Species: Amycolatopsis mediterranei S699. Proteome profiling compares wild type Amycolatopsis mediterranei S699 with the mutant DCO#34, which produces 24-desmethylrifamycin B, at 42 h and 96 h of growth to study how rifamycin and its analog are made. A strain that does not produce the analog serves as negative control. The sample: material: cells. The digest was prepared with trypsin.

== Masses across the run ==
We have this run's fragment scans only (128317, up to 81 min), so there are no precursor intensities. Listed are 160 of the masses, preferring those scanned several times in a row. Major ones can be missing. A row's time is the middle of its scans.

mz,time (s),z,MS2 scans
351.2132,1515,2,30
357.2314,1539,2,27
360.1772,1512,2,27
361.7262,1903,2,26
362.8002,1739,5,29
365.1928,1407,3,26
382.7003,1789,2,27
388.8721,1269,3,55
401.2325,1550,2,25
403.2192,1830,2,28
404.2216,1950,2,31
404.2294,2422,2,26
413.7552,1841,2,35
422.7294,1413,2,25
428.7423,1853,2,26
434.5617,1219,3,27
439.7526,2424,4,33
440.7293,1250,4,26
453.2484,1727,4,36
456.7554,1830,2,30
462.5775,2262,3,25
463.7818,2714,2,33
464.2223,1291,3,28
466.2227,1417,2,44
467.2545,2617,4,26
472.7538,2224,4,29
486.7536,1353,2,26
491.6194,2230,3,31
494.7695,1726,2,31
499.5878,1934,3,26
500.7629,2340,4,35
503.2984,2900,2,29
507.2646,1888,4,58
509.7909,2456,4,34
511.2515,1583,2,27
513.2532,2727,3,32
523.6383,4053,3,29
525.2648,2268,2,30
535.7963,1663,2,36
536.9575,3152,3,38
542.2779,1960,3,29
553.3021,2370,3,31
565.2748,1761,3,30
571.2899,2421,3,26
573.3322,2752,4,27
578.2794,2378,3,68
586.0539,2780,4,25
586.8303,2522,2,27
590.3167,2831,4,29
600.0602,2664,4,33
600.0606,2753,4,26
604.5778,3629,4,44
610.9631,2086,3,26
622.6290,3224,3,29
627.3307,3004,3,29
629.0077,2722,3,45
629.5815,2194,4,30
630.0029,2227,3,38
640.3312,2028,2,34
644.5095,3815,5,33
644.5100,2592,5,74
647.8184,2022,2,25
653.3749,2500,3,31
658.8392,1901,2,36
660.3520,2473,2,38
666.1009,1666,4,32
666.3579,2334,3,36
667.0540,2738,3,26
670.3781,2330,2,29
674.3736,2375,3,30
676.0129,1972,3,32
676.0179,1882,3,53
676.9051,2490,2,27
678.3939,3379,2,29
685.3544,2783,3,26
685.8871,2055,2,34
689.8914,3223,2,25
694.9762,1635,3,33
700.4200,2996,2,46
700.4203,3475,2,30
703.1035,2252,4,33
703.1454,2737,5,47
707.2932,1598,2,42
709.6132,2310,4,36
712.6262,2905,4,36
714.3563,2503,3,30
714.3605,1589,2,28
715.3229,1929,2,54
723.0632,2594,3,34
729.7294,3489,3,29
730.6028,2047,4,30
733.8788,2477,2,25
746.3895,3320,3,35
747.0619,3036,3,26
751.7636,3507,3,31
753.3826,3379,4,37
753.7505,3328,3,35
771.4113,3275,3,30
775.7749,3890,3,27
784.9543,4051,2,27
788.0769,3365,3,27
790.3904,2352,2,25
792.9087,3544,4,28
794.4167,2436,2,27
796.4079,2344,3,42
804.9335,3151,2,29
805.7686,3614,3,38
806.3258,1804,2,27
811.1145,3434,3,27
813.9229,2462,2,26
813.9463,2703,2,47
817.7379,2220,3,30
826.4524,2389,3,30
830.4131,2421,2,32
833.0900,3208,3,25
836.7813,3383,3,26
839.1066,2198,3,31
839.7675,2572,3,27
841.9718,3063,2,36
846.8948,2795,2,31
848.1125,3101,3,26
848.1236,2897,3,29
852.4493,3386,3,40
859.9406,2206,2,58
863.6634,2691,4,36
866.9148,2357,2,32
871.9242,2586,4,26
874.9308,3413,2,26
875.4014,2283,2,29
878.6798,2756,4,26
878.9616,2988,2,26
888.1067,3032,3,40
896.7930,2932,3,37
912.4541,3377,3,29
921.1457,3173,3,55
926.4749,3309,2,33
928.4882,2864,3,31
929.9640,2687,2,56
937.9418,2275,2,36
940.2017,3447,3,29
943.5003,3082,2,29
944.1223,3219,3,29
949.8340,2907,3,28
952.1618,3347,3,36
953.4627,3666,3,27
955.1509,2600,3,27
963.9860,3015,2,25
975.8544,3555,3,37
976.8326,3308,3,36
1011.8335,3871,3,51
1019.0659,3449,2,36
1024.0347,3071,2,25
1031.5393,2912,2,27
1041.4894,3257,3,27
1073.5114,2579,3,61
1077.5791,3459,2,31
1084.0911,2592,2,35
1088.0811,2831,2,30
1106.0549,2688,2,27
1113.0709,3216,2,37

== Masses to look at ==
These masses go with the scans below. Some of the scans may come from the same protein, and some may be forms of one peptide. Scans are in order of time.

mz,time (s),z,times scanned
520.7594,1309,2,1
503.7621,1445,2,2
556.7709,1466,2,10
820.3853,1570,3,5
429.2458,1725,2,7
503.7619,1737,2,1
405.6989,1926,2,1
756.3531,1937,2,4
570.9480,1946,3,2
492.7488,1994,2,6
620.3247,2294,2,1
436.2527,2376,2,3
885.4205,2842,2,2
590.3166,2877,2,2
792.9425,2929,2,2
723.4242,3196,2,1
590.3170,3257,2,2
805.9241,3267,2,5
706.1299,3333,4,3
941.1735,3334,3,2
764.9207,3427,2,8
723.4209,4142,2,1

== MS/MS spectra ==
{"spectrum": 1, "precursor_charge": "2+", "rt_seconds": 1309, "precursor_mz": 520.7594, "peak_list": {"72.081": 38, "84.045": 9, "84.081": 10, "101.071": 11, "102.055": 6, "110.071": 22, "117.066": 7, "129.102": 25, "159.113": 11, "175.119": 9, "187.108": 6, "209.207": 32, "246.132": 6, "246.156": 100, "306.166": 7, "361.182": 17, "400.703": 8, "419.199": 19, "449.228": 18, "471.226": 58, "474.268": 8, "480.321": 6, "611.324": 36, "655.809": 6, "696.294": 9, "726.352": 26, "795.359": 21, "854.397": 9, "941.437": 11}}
Candidates:
1. VSQDHLDAR (99%)
Protein: TetR family transcriptional regulator (RAM_25310, A0A9R0NZN8)
Matched peaks:
| m/z | ion |
|---|---|
| 72.08 | imm. V |
| 84.05 | imm. Q-NH3 |
| 101.07 | imm. Q |
| 110.07 | imm. H |
| 159.11 | a2 |
| 175.12 | y1 |
| 187.11 | b2 |
| 246.16 | y2 |
| 306.17 | y5++ |
| 361.18 | y3 |
| 419.20 | y7-NH3++ |
| 471.23 | y8++ |
| 474.27 | y4 |
| 611.32 | y5 |
| 726.35 | y6 |
| 795.36 | b7 |
| 941.44 | y8 |

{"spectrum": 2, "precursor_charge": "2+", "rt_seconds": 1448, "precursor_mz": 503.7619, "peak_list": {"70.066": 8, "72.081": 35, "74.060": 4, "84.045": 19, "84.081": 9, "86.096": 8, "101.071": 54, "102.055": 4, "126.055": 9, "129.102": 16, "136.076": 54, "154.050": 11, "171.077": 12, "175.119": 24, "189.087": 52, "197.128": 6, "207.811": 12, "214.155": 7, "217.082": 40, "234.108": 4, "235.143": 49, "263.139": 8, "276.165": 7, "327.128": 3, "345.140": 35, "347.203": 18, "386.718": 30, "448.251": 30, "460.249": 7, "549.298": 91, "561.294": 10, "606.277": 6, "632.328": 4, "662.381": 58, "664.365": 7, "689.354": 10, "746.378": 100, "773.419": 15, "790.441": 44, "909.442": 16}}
Candidates:
1. SEQLTTATR (99%)
Protein: TetR family transcriptional regulator (RAM_25310, A0A9R0NZN8)
Matched peaks:
| m/z | ion |
|---|---|
| 74.06 | imm. T |
| 84.05 | imm. E-H2O |
| 86.10 | imm. L/I |
| 101.07 | imm. Q |
| 102.06 | imm. E |
| 175.12 | y1 |
| 189.09 | a2 |
| 217.08 | b2 |
| 276.17 | y2 |
| 327.13 | b3-H2O |
| 345.14 | b3 |
| 347.20 | y3 |
| 386.72 | y7-H2O++ |
| 448.25 | y4 |
| 460.25 | y8++ |
| 549.30 | y5 |
| 662.38 | y6 |
| 773.42 | y7-NH3 |
| 790.44 | y7 |

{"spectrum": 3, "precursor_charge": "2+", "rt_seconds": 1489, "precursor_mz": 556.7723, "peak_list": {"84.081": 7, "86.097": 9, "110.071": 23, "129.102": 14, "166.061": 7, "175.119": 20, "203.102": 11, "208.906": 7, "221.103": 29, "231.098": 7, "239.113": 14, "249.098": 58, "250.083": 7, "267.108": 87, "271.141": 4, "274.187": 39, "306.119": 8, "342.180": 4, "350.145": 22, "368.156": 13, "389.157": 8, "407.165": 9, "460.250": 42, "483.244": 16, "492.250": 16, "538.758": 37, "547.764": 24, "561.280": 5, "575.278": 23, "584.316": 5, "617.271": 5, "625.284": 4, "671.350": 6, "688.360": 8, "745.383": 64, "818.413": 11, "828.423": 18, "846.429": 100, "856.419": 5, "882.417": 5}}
Candidates:
1. EHTGLDGEVR (99%)
Protein: GlmZ(SRNA)-inactivating NTPase (RAM_14125, A0A9R0NVC5)
Matched peaks:
| m/z | ion |
|---|---|
| 86.10 | imm. L/I |
| 110.07 | imm. H |
| 175.12 | y1 |
| 239.11 | a2 |
| 249.10 | b2-H2O |
| 267.11 | b2 |
| 274.19 | y2 |
| 350.15 | b3-H2O |
| 368.16 | b3 |
| 407.17 | b4-H2O |
| 460.25 | y4 |
| 483.24 | y9-H2O++ |
| 492.25 | y9++ |
| 547.76 | prec-H2O++ |
| 575.28 | y5 |
| 688.36 | y6 |
| 745.38 | y7 |
| 828.42 | y8-H2O |
| 846.43 | y8 |

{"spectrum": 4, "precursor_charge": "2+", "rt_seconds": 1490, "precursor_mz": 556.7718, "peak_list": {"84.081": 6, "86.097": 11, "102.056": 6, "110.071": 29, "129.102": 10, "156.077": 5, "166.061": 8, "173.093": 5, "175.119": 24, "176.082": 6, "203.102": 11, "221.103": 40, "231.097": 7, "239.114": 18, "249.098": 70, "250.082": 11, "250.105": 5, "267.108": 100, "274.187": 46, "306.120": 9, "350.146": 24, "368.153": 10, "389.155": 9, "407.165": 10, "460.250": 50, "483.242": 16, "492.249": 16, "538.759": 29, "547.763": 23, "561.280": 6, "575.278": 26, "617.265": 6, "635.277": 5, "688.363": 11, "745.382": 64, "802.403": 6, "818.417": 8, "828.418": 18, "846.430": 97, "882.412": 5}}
The same precursor as scan 3 and at about the same time. Shared peaks include scan 3's y1, y2, y4, y5, y6, y7, y8 and y9++.
Candidates:
1. EHTGLDGEVR (99%)
Protein: GlmZ(SRNA)-inactivating NTPase (RAM_14125, A0A9R0NVC5)
Matched peaks:
| m/z | ion |
|---|---|
| 86.10 | imm. L/I |
| 102.06 | a1 |
| 110.07 | imm. H |
| 175.12 | y1 |
| 239.11 | a2 |
| 249.10 | b2-H2O |
| 267.11 | b2 |
| 274.19 | y2 |
| 350.15 | b3-H2O |
| 368.15 | b3 |
| 407.17 | b4-H2O |
| 460.25 | y4 |
| 483.24 | y9-H2O++ |
| 492.25 | y9++ |
| 547.76 | prec-H2O++ |
| 575.28 | y5 |
| 635.28 | b6-H2O |
| 688.36 | y6 |
| 745.38 | y7 |
| 828.42 | y8-H2O |
| 846.43 | y8 |

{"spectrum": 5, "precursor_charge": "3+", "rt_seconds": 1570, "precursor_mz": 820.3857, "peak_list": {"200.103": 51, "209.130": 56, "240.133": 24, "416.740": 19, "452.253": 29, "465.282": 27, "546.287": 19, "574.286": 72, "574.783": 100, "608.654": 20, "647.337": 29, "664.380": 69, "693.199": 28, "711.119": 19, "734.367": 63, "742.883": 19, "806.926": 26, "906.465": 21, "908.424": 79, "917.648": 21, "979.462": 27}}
Candidates: no confident match

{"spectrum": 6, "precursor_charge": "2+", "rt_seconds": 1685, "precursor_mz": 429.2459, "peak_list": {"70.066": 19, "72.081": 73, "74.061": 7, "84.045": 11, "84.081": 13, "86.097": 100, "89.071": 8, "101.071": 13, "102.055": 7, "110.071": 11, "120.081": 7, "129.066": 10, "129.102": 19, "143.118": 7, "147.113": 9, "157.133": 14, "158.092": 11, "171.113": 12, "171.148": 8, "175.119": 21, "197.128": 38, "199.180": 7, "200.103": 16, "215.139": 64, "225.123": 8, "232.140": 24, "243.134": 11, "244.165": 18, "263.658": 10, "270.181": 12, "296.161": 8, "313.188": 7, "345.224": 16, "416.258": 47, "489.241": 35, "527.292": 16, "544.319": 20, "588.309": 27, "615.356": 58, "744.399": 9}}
Candidates:
1. LGVVGAGER (90%)
Protein: GntR family transcriptional regulator (RAM_09245, A0A9R0NTH8)
Matched peaks:
| m/z | ion |
|---|---|
| 72.08 | imm. V |
| 84.05 | imm. E-H2O |
| 86.10 | imm. L/I |
| 102.06 | imm. E |
| 143.12 | a2 |
| 158.09 | y1-NH3 |
| 171.11 | b2 |
| 175.12 | y1 |
| 270.18 | b3 |
| 313.19 | int GVVG |
| 489.24 | y5 |
| 588.31 | y6 |
| 744.40 | y8 |
Looks chimeric with: EIAQAIGR/2 at m/z 429.25, with y2 232.14, b2 243.13, y3 345.22, y4 416.26, y5 544.32, y6 615.36

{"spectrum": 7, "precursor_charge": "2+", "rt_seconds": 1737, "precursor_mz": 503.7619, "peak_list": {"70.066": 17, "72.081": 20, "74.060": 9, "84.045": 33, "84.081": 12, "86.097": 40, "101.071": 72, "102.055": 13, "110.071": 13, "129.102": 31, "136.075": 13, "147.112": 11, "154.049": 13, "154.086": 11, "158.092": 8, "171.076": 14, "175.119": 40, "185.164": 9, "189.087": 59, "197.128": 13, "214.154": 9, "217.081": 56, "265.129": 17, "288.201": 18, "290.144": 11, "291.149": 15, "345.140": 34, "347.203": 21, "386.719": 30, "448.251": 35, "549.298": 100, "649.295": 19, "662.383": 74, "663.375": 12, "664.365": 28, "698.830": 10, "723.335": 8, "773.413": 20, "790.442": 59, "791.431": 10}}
The same precursor as scan 2, but 5 min later. Recurring here: scan 2's b2, b3, y1, y3, y4, y5, y6 and y7.
Candidates:
1. SEQLTTATR (99%)
Protein: TetR family transcriptional regulator (RAM_25310, A0A9R0NZN8)
Matched peaks:
| m/z | ion |
|---|---|
| 74.06 | imm. T |
| 84.05 | imm. E-H2O |
| 86.10 | imm. L/I |
| 101.07 | imm. Q |
| 102.06 | imm. E |
| 158.09 | y1-NH3 |
| 175.12 | y1 |
| 189.09 | a2 |
| 217.08 | b2 |
| 345.14 | b3 |
| 347.20 | y3 |
| 386.72 | y7-H2O++ |
| 448.25 | y4 |
| 549.30 | y5 |
| 662.38 | y6 |
| 773.41 | y7-NH3 |
| 790.44 | y7 |

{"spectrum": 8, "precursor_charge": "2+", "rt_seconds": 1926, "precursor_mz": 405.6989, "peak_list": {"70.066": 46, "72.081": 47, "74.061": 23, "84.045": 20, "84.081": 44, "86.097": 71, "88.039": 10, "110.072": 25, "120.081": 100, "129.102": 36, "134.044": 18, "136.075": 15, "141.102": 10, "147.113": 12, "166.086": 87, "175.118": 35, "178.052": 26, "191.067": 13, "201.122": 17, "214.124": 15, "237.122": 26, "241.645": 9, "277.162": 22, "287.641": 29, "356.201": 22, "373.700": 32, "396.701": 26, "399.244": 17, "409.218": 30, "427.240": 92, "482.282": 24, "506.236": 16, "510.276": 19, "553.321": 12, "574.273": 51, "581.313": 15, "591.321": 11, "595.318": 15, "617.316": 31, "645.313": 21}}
Candidates:
1. RAQAM(+15.99)AF (95%)
Protein: Rv2175c C-terminal domain-containing protein (RAM_11805, A0A9R0NUI0)
Matched peaks:
| m/z | ion |
|---|---|
| 84.05 | imm. Q-NH3 |
| 120.08 | imm. F |
| 166.09 | y1 |
| 214.12 | b4++ |
| 237.12 | y2 |
| 287.64 | b5++ |
| 356.20 | b3 |
| 373.70 | prec-CH4SO++ |
| 399.24 | a4 |
| 427.24 | b4 |
| 510.28 | b5-CH4SO |
| 574.27 | b5 |
| 581.31 | b6-CH4SO |
| 617.32 | a6 |
| 645.31 | b6 |

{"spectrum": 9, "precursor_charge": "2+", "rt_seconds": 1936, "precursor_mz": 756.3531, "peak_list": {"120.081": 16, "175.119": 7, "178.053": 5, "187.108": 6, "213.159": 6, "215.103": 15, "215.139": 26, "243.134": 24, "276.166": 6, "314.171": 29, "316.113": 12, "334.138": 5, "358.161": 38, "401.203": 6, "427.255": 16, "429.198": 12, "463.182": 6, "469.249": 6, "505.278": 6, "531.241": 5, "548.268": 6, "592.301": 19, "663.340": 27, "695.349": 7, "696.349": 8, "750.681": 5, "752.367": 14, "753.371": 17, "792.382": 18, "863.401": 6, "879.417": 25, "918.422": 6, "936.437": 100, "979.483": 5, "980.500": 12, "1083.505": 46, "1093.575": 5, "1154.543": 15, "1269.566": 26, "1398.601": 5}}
Candidates:
1. IEDAFGSEASTQTR (99%)
Protein: GlmZ(SRNA)-inactivating NTPase (RAM_14125, A0A9R0NVC5)
Matched peaks:
| m/z | ion |
|---|---|
| 120.08 | imm. F |
| 175.12 | y1 |
| 215.14 | a2 |
| 243.13 | b2 |
| 276.17 | y2 |
| 316.11 | int EDA |
| 334.14 | int DAF |
| 358.16 | b3 |
| 401.20 | a4 |
| 429.20 | b4 |
| 463.18 | int EDAF |
| 505.28 | y4 |
| 592.30 | y5 |
| 663.34 | y6 |
| 792.38 | y7 |
| 879.42 | y8 |
| 918.42 | y9-H2O |
| 936.44 | y9 |
| 1083.51 | y10 |
| 1154.54 | y11 |
| 1269.57 | y12 |
| 1398.60 | y13 |

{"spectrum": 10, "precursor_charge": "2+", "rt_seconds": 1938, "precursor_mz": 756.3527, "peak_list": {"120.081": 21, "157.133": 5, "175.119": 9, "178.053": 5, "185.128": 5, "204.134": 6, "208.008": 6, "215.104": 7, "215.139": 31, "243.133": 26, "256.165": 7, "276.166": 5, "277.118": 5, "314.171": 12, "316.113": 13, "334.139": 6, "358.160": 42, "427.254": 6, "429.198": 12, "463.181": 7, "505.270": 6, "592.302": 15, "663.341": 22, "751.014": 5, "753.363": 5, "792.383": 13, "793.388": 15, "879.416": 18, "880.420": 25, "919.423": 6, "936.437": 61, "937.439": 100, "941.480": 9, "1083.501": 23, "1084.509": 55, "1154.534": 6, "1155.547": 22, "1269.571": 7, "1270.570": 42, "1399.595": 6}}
Same precursor as scan 9 and at about the same time. The peaks in common include scan 9's y5, y6, y7, y8, y9, y10, y11 and y12.
Candidates:
1. IEDAFGSEASTQTR (99%)
Protein: GlmZ(SRNA)-inactivating NTPase (RAM_14125, A0A9R0NVC5)
Matched peaks:
| m/z | ion |
|---|---|
| 120.08 | imm. F |
| 175.12 | y1 |
| 215.14 | a2 |
| 243.13 | b2 |
| 276.17 | y2 |
| 316.11 | int EDA |
| 334.14 | int DAF |
| 358.16 | b3 |
| 429.20 | b4 |
| 463.18 | int EDAF |
| 505.27 | y4 |
| 592.30 | y5 |
| 663.34 | y6 |
| 792.38 | y7 |
| 879.42 | y8 |
| 936.44 | y9 |
| 1083.50 | y10 |
| 1154.53 | y11 |
| 1269.57 | y12 |

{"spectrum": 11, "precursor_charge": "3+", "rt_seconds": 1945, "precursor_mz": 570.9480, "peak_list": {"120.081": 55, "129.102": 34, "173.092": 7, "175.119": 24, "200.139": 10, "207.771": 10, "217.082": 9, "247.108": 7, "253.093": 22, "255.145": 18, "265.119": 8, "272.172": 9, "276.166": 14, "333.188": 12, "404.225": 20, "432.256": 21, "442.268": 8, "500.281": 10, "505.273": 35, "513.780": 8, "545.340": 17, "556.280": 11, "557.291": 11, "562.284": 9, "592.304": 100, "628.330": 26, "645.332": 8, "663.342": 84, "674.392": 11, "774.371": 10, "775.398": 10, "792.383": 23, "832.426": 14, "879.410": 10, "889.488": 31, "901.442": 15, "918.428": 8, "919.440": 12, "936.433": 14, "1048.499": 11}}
Compared with scan 9, the neutral mass is about 199.13 Da heavier. Recurring here: that scan's y1, y2, y4, y5, y6, y7, y8 and y9. Shifted by that mass: scan 9's b2 to 442.27 (b4 here), b3 to 557.29 (b5 here), b4 to 628.33 (b6 here).
Candidates:
1. AKIEDAFGSEASTQTR (99%)
Protein: GlmZ(SRNA)-inactivating NTPase (RAM_14125, A0A9R0NVC5)
Matched peaks:
| m/z | ion |
|---|---|
| 120.08 | imm. F |
| 175.12 | y1 |
| 200.14 | b2 |
| 217.08 | int SE |
| 276.17 | y2 |
| 404.23 | y3 |
| 442.27 | b4 |
| 505.27 | y4 |
| 557.29 | b5 |
| 592.30 | y5 |
| 628.33 | b6 |
| 645.33 | y6-H2O |
| 663.34 | y6 |
| 774.37 | y7-H2O |
| 775.40 | b7 |
| 792.38 | y7 |
| 832.43 | b8 |
| 879.41 | y8 |
| 901.44 | b9-H2O |
| 918.43 | y9-H2O |
| 919.44 | b9 |
| 936.43 | y9 |
| 1048.50 | b10 |

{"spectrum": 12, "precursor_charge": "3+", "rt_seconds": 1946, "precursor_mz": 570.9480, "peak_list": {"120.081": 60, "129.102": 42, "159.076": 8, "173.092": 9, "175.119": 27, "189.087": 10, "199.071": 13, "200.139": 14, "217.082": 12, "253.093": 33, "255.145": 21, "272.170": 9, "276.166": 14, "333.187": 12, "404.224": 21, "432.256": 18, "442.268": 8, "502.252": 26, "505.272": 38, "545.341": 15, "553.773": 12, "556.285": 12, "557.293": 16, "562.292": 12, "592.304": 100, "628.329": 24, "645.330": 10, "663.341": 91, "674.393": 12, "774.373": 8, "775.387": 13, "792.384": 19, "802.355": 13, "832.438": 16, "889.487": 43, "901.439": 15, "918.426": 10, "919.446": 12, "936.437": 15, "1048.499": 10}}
Same precursor as scan 11 and at about the same time. The peaks in common include scan 11's y1, y2, y3, y4, y5, y6, y7 and y9.
Candidates:
1. AKIEDAFGSEASTQTR (99%)
Protein: GlmZ(SRNA)-inactivating NTPase (RAM_14125, A0A9R0NVC5)
Matched peaks:
| m/z | ion |
|---|---|
| 120.08 | imm. F |
| 159.08 | int AS |
| 175.12 | y1 |
| 189.09 | int ST |
| 199.07 | int SE-H2O |
| 200.14 | b2 |
| 217.08 | int SE |
| 276.17 | y2 |
| 404.22 | y3 |
| 442.27 | b4 |
| 505.27 | y4 |
| 557.29 | b5 |
| 592.30 | y5 |
| 628.33 | b6 |
| 645.33 | y6-H2O |
| 663.34 | y6 |
| 774.37 | y7-H2O |
| 792.38 | y7 |
| 901.44 | b9-H2O |
| 918.43 | y9-H2O |
| 919.45 | b9 |
| 936.44 | y9 |
| 1048.50 | b10 |

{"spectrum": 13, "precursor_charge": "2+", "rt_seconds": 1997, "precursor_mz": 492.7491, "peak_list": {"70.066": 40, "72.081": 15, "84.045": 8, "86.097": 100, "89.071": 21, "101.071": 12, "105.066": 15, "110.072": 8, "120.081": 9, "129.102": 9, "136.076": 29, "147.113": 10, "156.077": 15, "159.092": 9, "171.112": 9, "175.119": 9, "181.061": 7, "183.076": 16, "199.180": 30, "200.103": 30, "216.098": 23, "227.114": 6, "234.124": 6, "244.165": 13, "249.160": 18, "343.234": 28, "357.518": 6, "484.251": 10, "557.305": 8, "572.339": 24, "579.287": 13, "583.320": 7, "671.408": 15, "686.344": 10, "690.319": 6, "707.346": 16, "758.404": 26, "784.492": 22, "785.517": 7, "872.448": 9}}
Candidates:
1. LYQAEFGR with an M+1 precursor (60%)
2. none of these (40%)
Protein: Phytoene dehydrogenase-related protein (RAM_20765, A0A9R0NXU2), if the peptide is right
Matched peaks:
| m/z | ion |
|---|---|
| 84.05 | imm. E-H2O |
| 86.10 | imm. L/I |
| 101.07 | imm. Q |
| 120.08 | imm. F |
| 136.08 | imm. Y |
| 175.12 | y1 |
| 249.16 | a2 |
| 579.29 | y5 |
| 690.32 | y6-NH3 |
| 707.35 | y6 |

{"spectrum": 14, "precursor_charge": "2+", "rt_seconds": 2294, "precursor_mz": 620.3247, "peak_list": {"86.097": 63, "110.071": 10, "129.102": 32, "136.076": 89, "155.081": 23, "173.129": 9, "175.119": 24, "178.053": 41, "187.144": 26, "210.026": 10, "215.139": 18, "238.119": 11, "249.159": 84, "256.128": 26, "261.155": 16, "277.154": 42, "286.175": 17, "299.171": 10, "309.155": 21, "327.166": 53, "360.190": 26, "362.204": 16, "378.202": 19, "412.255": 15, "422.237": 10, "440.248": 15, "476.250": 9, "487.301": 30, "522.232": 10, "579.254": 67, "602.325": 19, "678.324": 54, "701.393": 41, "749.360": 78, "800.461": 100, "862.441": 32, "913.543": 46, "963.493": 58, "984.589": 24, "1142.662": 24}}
Candidates:
1. YLTLAVGC(+57.02)TGGK (99%)
Protein: GlmZ(SRNA)-inactivating NTPase (RAM_14125, A0A9R0NVC5)
Matched peaks:
| m/z | ion |
|---|---|
| 86.10 | imm. L/I |
| 129.10 | y1-H2O |
| 136.08 | imm. Y |
| 187.14 | int LT-CO |
| 215.14 | int LT |
| 249.16 | a2 |
| 261.16 | y3 |
| 277.15 | b2 |
| 286.18 | int TLA |
| 360.19 | b3-H2O |
| 362.20 | y4 |
| 378.20 | b3 |
| 522.23 | y5 |
| 579.25 | y6 |
| 678.32 | y7 |
| 749.36 | y8 |
| 862.44 | y9 |
| 963.49 | y10 |

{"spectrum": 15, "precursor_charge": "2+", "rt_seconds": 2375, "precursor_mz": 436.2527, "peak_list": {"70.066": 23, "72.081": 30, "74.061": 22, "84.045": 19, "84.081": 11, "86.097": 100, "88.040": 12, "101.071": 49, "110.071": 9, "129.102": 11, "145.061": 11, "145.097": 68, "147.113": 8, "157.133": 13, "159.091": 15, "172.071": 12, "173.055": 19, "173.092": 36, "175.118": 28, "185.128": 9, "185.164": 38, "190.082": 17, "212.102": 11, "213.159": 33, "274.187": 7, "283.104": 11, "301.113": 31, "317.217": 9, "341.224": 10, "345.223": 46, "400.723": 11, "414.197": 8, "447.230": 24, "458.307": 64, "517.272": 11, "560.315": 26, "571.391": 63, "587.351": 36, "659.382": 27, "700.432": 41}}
Candidates:
1. DGQLIAVR (99%)
Protein: Rv2175c C-terminal domain-containing protein (RAM_11805, A0A9R0NUI0)
Matched peaks:
| m/z | ion |
|---|---|
| 72.08 | imm. V |
| 84.05 | imm. Q-NH3 |
| 86.10 | imm. L/I |
| 88.04 | a1 |
| 101.07 | imm. Q |
| 145.06 | a2 |
| 157.13 | int IA-CO |
| 173.06 | b2 |
| 175.12 | y1 |
| 185.13 | int IA |
| 274.19 | y2 |
| 283.10 | b3-H2O |
| 301.11 | b3 |
| 345.22 | y3 |
| 414.20 | b4 |
| 458.31 | y4 |
| 571.39 | y5 |

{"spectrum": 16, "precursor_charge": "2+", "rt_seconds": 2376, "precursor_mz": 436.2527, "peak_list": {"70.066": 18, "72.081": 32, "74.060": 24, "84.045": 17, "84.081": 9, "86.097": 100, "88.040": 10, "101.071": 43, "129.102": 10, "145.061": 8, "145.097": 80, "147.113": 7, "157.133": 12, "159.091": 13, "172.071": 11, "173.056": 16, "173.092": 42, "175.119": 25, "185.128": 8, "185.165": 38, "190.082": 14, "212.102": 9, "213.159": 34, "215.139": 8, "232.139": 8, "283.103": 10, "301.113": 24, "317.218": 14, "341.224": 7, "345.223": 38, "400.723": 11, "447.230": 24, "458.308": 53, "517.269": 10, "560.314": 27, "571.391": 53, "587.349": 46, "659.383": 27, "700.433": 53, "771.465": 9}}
Same precursor as scan 15 and at about the same time. Shared peaks include scan 15's b2, b3, y1, y3, y4 and y5.
Candidates:
1. DGQLIAVR (99%)
Protein: Rv2175c C-terminal domain-containing protein (RAM_11805, A0A9R0NUI0)
Matched peaks:
| m/z | ion |
|---|---|
| 72.08 | imm. V |
| 84.05 | imm. Q-NH3 |
| 86.10 | imm. L/I |
| 88.04 | a1 |
| 101.07 | imm. Q |
| 145.06 | a2 |
| 173.06 | b2 |
| 175.12 | y1 |
| 283.10 | b3-H2O |
| 301.11 | b3 |
| 345.22 | y3 |
| 458.31 | y4 |
| 571.39 | y5 |
Looks chimeric with: TALGNVGIK/2 at m/z 436.76, with y1 147.11, b2 173.09, y3 317.22, y6 587.35, y7 700.43, y8 771.47

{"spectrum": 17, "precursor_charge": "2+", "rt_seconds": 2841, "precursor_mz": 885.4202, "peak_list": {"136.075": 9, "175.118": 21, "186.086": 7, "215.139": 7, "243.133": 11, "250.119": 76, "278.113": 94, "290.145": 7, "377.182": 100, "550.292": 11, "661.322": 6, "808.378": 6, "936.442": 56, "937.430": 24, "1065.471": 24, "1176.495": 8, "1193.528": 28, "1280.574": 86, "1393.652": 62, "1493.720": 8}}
Candidates:
1. NYVLSQEGAEEFLDR (99%)
Protein: GlmZ(SRNA)-inactivating NTPase (RAM_14125, A0A9R0NVC5)
Matched peaks:
| m/z | ion |
|---|---|
| 136.08 | imm. Y |
| 175.12 | y1 |
| 250.12 | a2 |
| 278.11 | b2 |
| 290.15 | y2 |
| 377.18 | b3 |
| 550.29 | y4 |
| 661.32 | y5-H2O |
| 808.38 | y6 |
| 936.44 | y8 |
| 1065.47 | y9 |
| 1176.50 | y10-NH3 |
| 1193.53 | y10 |
| 1280.57 | y11 |
| 1393.65 | y12 |

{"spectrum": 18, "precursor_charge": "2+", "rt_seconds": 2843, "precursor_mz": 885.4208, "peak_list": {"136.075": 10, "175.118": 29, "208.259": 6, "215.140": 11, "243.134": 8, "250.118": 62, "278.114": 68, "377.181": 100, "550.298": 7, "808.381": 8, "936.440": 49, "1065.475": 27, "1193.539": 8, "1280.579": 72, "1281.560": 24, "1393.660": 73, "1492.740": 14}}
The same precursor as scan 17 and at about the same time. Shared peaks include that scan's y1, y4, y6, y8, y9, y10, y11 and y12.
Candidates:
1. NYVLSQEGAEEFLDR (99%)
Protein: GlmZ(SRNA)-inactivating NTPase (RAM_14125, A0A9R0NVC5)
Matched peaks:
| m/z | ion |
|---|---|
| 136.08 | imm. Y |
| 175.12 | y1 |
| 250.12 | a2 |
| 278.11 | b2 |
| 377.18 | b3 |
| 550.30 | y4 |
| 808.38 | y6 |
| 936.44 | y8 |
| 1065.48 | y9 |
| 1193.54 | y10 |
| 1280.58 | y11 |
| 1393.66 | y12 |
| 1492.74 | y13 |

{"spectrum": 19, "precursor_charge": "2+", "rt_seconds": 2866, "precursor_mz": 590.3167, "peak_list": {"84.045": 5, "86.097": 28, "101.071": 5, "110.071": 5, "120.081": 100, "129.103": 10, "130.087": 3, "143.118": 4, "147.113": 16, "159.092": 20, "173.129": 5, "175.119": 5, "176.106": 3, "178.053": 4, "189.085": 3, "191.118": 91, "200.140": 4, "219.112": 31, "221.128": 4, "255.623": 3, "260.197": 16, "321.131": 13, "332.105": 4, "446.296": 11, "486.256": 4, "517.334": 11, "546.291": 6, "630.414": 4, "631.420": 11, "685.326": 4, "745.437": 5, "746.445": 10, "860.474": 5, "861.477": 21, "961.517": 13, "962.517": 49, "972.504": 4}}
Candidates:
1. AFTDDLASVIK (99%)
Protein: GlmZ(SRNA)-inactivating NTPase (RAM_14125, A0A9R0NVC5)
Matched peaks:
| m/z | ion |
|---|---|
| 86.10 | imm. L/I |
| 120.08 | imm. F |
| 129.10 | y1-H2O |
| 130.09 | y1-NH3 |
| 147.11 | y1 |
| 191.12 | a2 |
| 219.11 | b2 |
| 260.20 | y2 |
| 332.11 | int TDD |
| 446.30 | y4 |
| 517.33 | y5 |
| 546.29 | y10-NH3++ |
| 630.41 | y6 |
| 745.44 | y7 |
| 860.47 | y8 |
| 961.52 | y9 |

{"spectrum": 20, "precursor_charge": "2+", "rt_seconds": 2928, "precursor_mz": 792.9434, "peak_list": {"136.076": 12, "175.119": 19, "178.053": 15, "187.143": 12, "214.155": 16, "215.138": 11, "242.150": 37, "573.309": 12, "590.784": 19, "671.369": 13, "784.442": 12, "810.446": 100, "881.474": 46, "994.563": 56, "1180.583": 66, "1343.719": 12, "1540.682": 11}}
Candidates:
1. QLYSVLAPVPNLDR (90%)
Protein: Phytoene dehydrogenase-related protein (RAM_20765, A0A9R0NXU2)
Matched peaks:
| m/z | ion |
|---|---|
| 136.08 | imm. Y |
| 175.12 | y1 |
| 214.16 | a2 |
| 242.15 | b2 |
| 573.31 | b5-H2O |
| 784.44 | prec-NH3++ |
| 810.45 | y7 |
| 881.47 | y8 |
| 994.56 | y9 |
| 1343.72 | y12 |

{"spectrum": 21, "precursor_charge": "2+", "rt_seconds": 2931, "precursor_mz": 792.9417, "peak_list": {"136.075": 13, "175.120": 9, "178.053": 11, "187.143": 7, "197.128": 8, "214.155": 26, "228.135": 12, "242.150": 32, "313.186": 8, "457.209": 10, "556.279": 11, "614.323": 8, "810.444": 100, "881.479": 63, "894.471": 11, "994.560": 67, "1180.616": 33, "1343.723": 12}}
The same precursor as scan 20 and at about the same time. The peaks in common include that scan's b2, y1, y7, y8, y9 and y12.
Candidates:
1. QLYSVLAPVPNLDR (90%)
Protein: Phytoene dehydrogenase-related protein (RAM_20765, A0A9R0NXU2)
Matched peaks:
| m/z | ion |
|---|---|
| 136.08 | imm. Y |
| 175.12 | y1 |
| 197.13 | int PV |
| 214.16 | a2 |
| 228.14 | int NL |
| 242.15 | b2 |
| 614.32 | y5 |
| 810.44 | y7 |
| 881.48 | y8 |
| 994.56 | y9 |
| 1343.72 | y12 |

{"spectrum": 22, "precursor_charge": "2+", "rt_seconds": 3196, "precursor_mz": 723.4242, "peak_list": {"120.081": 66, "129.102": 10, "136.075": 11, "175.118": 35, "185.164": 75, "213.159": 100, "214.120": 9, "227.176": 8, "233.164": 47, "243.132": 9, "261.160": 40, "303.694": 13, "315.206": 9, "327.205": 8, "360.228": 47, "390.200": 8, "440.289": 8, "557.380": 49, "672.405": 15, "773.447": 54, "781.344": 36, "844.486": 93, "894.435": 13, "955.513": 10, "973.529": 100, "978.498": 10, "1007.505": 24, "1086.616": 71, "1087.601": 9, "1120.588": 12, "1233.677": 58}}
Candidates:
1. VLFLEATDAVLVR (99%)
Protein: GlmZ(SRNA)-inactivating NTPase (RAM_14125, A0A9R0NVC5)
Matched peaks:
| m/z | ion |
|---|---|
| 120.08 | imm. F |
| 175.12 | y1 |
| 185.16 | a2 |
| 213.16 | b2 |
| 233.16 | int LF-CO |
| 243.13 | int LE |
| 261.16 | int LF |
| 360.23 | b3 |
| 390.20 | int FLE |
| 557.38 | y5 |
| 672.41 | y6 |
| 773.45 | y7 |
| 844.49 | y8 |
| 955.51 | y9-H2O |
| 973.53 | y9 |
| 1086.62 | y10 |
| 1233.68 | y11 |

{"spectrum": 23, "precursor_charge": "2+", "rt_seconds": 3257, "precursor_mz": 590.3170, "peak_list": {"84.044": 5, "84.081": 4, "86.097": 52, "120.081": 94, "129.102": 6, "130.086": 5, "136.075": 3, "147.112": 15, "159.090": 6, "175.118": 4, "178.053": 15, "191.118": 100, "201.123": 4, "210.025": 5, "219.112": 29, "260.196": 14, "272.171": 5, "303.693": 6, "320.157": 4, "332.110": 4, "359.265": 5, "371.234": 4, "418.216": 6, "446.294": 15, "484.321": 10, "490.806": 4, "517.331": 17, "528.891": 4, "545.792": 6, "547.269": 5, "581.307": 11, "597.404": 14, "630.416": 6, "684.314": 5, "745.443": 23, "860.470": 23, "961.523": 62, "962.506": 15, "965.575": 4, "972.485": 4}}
The same precursor as scan 19, but 7 min later. Shared peaks include that scan's y1, y2, y4, y5, y6, y7, y8 and y9.
Candidates:
1. AFTDDLASVIK (99%)
Protein: GlmZ(SRNA)-inactivating NTPase (RAM_14125, A0A9R0NVC5)
Matched peaks:
| m/z | ion |
|---|---|
| 84.08 | imm. K-NH3 |
| 86.10 | imm. L/I |
| 120.08 | imm. F |
| 129.10 | y1-H2O |
| 130.09 | y1-NH3 |
| 147.11 | y1 |
| 191.12 | a2 |
| 219.11 | b2 |
| 260.20 | y2 |
| 320.16 | b3 |
| 332.11 | int TDD |
| 359.27 | y3 |
| 446.29 | y4 |
| 517.33 | y5 |
| 545.79 | y10-H2O++ |
| 581.31 | prec-H2O++ |
| 630.42 | y6 |
| 745.44 | y7 |
| 860.47 | y8 |
| 961.52 | y9 |

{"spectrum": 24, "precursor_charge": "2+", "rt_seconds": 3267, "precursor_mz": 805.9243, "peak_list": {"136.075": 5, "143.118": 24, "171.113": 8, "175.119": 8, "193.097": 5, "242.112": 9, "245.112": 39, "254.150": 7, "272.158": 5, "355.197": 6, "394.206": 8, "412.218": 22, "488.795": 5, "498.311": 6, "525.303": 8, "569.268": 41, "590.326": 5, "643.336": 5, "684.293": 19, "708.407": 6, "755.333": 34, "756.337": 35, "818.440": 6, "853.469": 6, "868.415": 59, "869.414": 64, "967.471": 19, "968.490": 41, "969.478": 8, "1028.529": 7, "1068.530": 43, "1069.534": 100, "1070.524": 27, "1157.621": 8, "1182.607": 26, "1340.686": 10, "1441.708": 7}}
Candidates:
1. GLTGTITVLADSGYSR (99%)
Protein: Rv2175c C-terminal domain-containing protein (RAM_11805, A0A9R0NUI0)
Matched peaks:
| m/z | ion |
|---|---|
| 136.08 | imm. Y |
| 143.12 | a2 |
| 171.11 | b2 |
| 175.12 | y1 |
| 254.15 | b3-H2O |
| 272.16 | b3 |
| 412.22 | b5-H2O |
| 525.30 | b6-H2O |
| 569.27 | y5 |
| 684.29 | y6 |
| 755.33 | y7 |
| 868.42 | y8 |
| 869.41 | y8 13C |
| 1068.53 | y10 |

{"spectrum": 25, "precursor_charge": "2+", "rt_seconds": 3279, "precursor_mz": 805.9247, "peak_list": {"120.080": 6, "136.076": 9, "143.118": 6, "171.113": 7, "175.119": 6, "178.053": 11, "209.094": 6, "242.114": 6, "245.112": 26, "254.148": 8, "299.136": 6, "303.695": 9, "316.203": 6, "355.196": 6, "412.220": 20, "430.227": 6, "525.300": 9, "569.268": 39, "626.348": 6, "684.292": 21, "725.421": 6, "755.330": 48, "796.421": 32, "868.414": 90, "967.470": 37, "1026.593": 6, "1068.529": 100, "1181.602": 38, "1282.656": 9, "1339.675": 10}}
Same precursor as scan 24 and at about the same time. Recurring here: scan 24's b2, y1, y5, y6, y7, y8 and y10.
Candidates:
1. GLTGTITVLADSGYSR (99%)
Protein: Rv2175c C-terminal domain-containing protein (RAM_11805, A0A9R0NUI0)
Matched peaks:
| m/z | ion |
|---|---|
| 136.08 | imm. Y |
| 143.12 | a2 |
| 171.11 | b2 |
| 175.12 | y1 |
| 254.15 | b3-H2O |
| 412.22 | b5-H2O |
| 430.23 | b5 |
| 525.30 | b6-H2O |
| 569.27 | y5 |
| 626.35 | b7-H2O |
| 684.29 | y6 |
| 725.42 | b8-H2O |
| 755.33 | y7 |
| 868.41 | y8 |
| 967.47 | y9 |
| 1068.53 | y10 |
| 1181.60 | y11 |
| 1282.66 | y12 |
| 1339.68 | y13 |

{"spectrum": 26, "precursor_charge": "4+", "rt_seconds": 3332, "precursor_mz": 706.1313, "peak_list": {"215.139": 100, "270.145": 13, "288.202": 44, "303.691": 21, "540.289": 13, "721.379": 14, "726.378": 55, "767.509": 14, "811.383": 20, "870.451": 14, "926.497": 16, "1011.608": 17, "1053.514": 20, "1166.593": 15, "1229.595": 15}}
Candidates:
1. TLLEPLREEADLVLDTSSLSVHDLR (90%)
Protein: GlmZ(SRNA)-inactivating NTPase (RAM_14125, A0A9R0NVC5)
Matched peaks:
| m/z | ion |
|---|---|
| 215.14 | b2 |
| 288.20 | y2 |
| 540.29 | y4 |
| 721.38 | y13++ |
| 726.38 | y6 |
| 926.50 | y8 |
| 1229.60 | y11 |

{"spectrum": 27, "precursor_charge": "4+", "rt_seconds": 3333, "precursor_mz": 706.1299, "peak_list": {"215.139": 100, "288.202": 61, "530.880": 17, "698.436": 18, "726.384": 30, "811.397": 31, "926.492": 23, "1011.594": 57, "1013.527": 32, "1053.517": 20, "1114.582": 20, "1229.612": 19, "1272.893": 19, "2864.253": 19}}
Same precursor as scan 26 and at about the same time. Recurring here: scan 26's b2, y2, y6, y8 and y11.
Candidates:
1. TLLEPLREEADLVLDTSSLSVHDLR (90%)
Protein: GlmZ(SRNA)-inactivating NTPase (RAM_14125, A0A9R0NVC5)
Matched peaks:
| m/z | ion |
|---|---|
| 215.14 | b2 |
| 288.20 | y2 |
| 726.38 | y6 |
| 926.49 | y8 |
| 1013.53 | y9 |
| 1114.58 | y10 |
| 1229.61 | y11 |

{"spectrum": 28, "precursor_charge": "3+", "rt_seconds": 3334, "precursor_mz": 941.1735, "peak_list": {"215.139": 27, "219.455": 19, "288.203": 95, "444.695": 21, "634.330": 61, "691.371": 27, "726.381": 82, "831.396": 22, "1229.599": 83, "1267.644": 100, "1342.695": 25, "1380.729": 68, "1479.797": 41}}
Same neutral mass as scan 26, at another charge and at about the same time. The peaks in common include that scan's b2, y2, y6 and y11.
Candidates:
1. TLLEPLREEADLVLDTSSLSVHDLR (90%)
Protein: GlmZ(SRNA)-inactivating NTPase (RAM_14125, A0A9R0NVC5)
Matched peaks:
| m/z | ion |
|---|---|
| 215.14 | b2 |
| 288.20 | y2 |
| 634.33 | b11++ |
| 726.38 | y6 |
| 1229.60 | y11 |
| 1267.64 | b11 |
| 1342.70 | y12 |
| 1380.73 | b12 |
| 1479.80 | b13 |

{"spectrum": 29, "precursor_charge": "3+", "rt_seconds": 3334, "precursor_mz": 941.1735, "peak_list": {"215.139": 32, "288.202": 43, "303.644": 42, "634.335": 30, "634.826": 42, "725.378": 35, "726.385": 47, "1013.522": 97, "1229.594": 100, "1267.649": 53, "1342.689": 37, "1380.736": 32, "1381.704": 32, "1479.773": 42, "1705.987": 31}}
The same precursor as scan 28 and at about the same time. The peaks in common include that scan's b11, b11++, b12, b13, y2, y6, y11 and y12.
Candidates:
1. TLLEPLREEADLVLDTSSLSVHDLR (90%)
Protein: GlmZ(SRNA)-inactivating NTPase (RAM_14125, A0A9R0NVC5)
Matched peaks:
| m/z | ion |
|---|---|
| 215.14 | b2 |
| 288.20 | y2 |
| 634.34 | b11++ |
| 726.39 | y6 |
| 1013.52 | y9 |
| 1229.59 | y11 |
| 1267.65 | b11 |
| 1342.69 | y12 |
| 1380.74 | b12 |
| 1479.77 | b13 |

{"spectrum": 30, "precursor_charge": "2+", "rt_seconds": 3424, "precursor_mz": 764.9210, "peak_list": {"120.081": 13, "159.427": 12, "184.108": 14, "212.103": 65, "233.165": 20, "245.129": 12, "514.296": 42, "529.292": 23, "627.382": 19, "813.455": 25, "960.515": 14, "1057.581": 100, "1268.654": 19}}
Candidates:
1. FLPNPFWIPELR (99%)
Protein: GlmZ(SRNA)-inactivating NTPase (RAM_14125, A0A9R0NVC5)
Matched peaks:
| m/z | ion |
|---|---|
| 120.08 | imm. F |
| 184.11 | int PN-CO |
| 212.10 | int PN |
| 233.17 | a2 |
| 245.13 | int PF |
| 514.30 | y4 |
| 529.29 | y8++ |
| 627.38 | y5 |
| 813.46 | y6 |
| 960.52 | y7 |
| 1057.58 | y8 |
| 1268.65 | y10 |

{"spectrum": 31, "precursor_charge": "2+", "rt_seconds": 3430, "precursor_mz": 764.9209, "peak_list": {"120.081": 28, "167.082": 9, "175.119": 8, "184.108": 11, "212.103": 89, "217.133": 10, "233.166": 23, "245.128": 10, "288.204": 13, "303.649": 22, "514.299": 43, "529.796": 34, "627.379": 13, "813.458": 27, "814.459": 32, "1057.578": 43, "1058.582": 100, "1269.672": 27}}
Same precursor as scan 30 and at about the same time. The peaks in common include scan 30's y4, y5, y6 and y8.
Candidates:
1. FLPNPFWIPELR (99%)
Protein: GlmZ(SRNA)-inactivating NTPase (RAM_14125, A0A9R0NVC5)
Matched peaks:
| m/z | ion |
|---|---|
| 120.08 | imm. F |
| 175.12 | y1 |
| 233.17 | a2 |
| 288.20 | y2 |
| 514.30 | y4 |
| 627.38 | y5 |
| 813.46 | y6 |
| 1057.58 | y8 |

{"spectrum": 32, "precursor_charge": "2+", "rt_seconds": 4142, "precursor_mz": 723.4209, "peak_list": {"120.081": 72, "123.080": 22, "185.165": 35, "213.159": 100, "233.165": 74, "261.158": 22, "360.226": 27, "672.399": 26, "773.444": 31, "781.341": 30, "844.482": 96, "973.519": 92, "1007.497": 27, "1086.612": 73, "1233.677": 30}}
The same precursor as scan 22, but 16 min later. The peaks in common include scan 22's b2, b3, y6, y7, y8, y9, y10 and y11.
Candidates:
1. VLFLEATDAVLVR (99%)
Protein: GlmZ(SRNA)-inactivating NTPase (RAM_14125, A0A9R0NVC5)
Matched peaks:
| m/z | ion |
|---|---|
| 120.08 | imm. F |
| 185.17 | a2 |
| 213.16 | b2 |
| 233.17 | int LF-CO |
| 261.16 | int LF |
| 360.23 | b3 |
| 672.40 | y6 |
| 773.44 | y7 |
| 844.48 | y8 |
| 973.52 | y9 |
| 1086.61 | y10 |
| 1233.68 | y11 |

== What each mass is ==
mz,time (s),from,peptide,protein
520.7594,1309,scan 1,VSQDHLDAR,TetR family transcriptional regulator (A0A9R0NZN8)
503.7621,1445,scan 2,SEQLTTATR,TetR family transcriptional regulator (A0A9R0NZN8)
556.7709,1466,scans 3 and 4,EHTGLDGEVR,GlmZ(SRNA)-inactivating NTPase (A0A9R0NVC5)
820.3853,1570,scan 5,not assigned,-
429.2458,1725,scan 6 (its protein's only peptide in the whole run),LGVVGAGER,GntR family transcriptional regulator (A0A9R0NTH8) (rests on one peptide)
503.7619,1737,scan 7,SEQLTTATR,TetR family transcriptional regulator (A0A9R0NZN8)
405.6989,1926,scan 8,RAQAM(+15.99)AF,Rv2175c C-terminal domain-containing protein (A0A9R0NUI0)
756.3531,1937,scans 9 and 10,IEDAFGSEASTQTR,GlmZ(SRNA)-inactivating NTPase (A0A9R0NVC5)
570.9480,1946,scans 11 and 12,AKIEDAFGSEASTQTR,GlmZ(SRNA)-inactivating NTPase (A0A9R0NVC5)
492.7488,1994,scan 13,LYQAEFGR with an M+1 precursor (uncertain),"Phytoene dehydrogenase-related protein (A0A9R0NXU2), if the peptide is right"
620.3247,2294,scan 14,YLTLAVGC(+57.02)TGGK,GlmZ(SRNA)-inactivating NTPase (A0A9R0NVC5)
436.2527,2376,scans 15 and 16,DGQLIAVR,Rv2175c C-terminal domain-containing protein (A0A9R0NUI0)
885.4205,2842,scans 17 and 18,NYVLSQEGAEEFLDR,GlmZ(SRNA)-inactivating NTPase (A0A9R0NVC5)
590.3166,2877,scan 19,AFTDDLASVIK,GlmZ(SRNA)-inactivating NTPase (A0A9R0NVC5)
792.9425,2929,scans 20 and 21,QLYSVLAPVPNLDR,Phytoene dehydrogenase-related protein (A0A9R0NXU2)
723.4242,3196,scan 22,VLFLEATDAVLVR,GlmZ(SRNA)-inactivating NTPase (A0A9R0NVC5)
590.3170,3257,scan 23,AFTDDLASVIK,GlmZ(SRNA)-inactivating NTPase (A0A9R0NVC5)
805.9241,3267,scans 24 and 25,GLTGTITVLADSGYSR,Rv2175c C-terminal domain-containing protein (A0A9R0NUI0)
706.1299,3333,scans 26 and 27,TLLEPLREEADLVLDTSSLSVHDLR,GlmZ(SRNA)-inactivating NTPase (A0A9R0NVC5)
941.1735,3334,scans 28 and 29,TLLEPLREEADLVLDTSSLSVHDLR,GlmZ(SRNA)-inactivating NTPase (A0A9R0NVC5)
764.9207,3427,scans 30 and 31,FLPNPFWIPELR,GlmZ(SRNA)-inactivating NTPase (A0A9R0NVC5)
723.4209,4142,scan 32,VLFLEATDAVLVR,GlmZ(SRNA)-inactivating NTPase (A0A9R0NVC5)

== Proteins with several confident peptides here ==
- Scans 1, 2 and 7: 2 peptides of TetR family transcriptional regulator (RAM_25310, A0A9R0NZN8). These scans cover residues 4-12 and 121-129 of its 193 residues.
- Scans 3, 4, 9, 10, 11, 12, 14, 17, 18, 19, 22, 23, 26, 27, 28, 29, 30, 31 and 32: 9 peptides of GlmZ(SRNA)-inactivating NTPase (RAM_14125, A0A9R0NVC5). These scans cover residues 64-74, 85-97, 123-163, 187-223 and 242-253 of its 285 residues.
- Scans 8, 15, 16, 24 and 25: 3 peptides of Rv2175c C-terminal domain-containing protein (RAM_11805, A0A9R0NUI0). These scans cover residues 40-47, 67-82 and 116-122 of its 122 residues.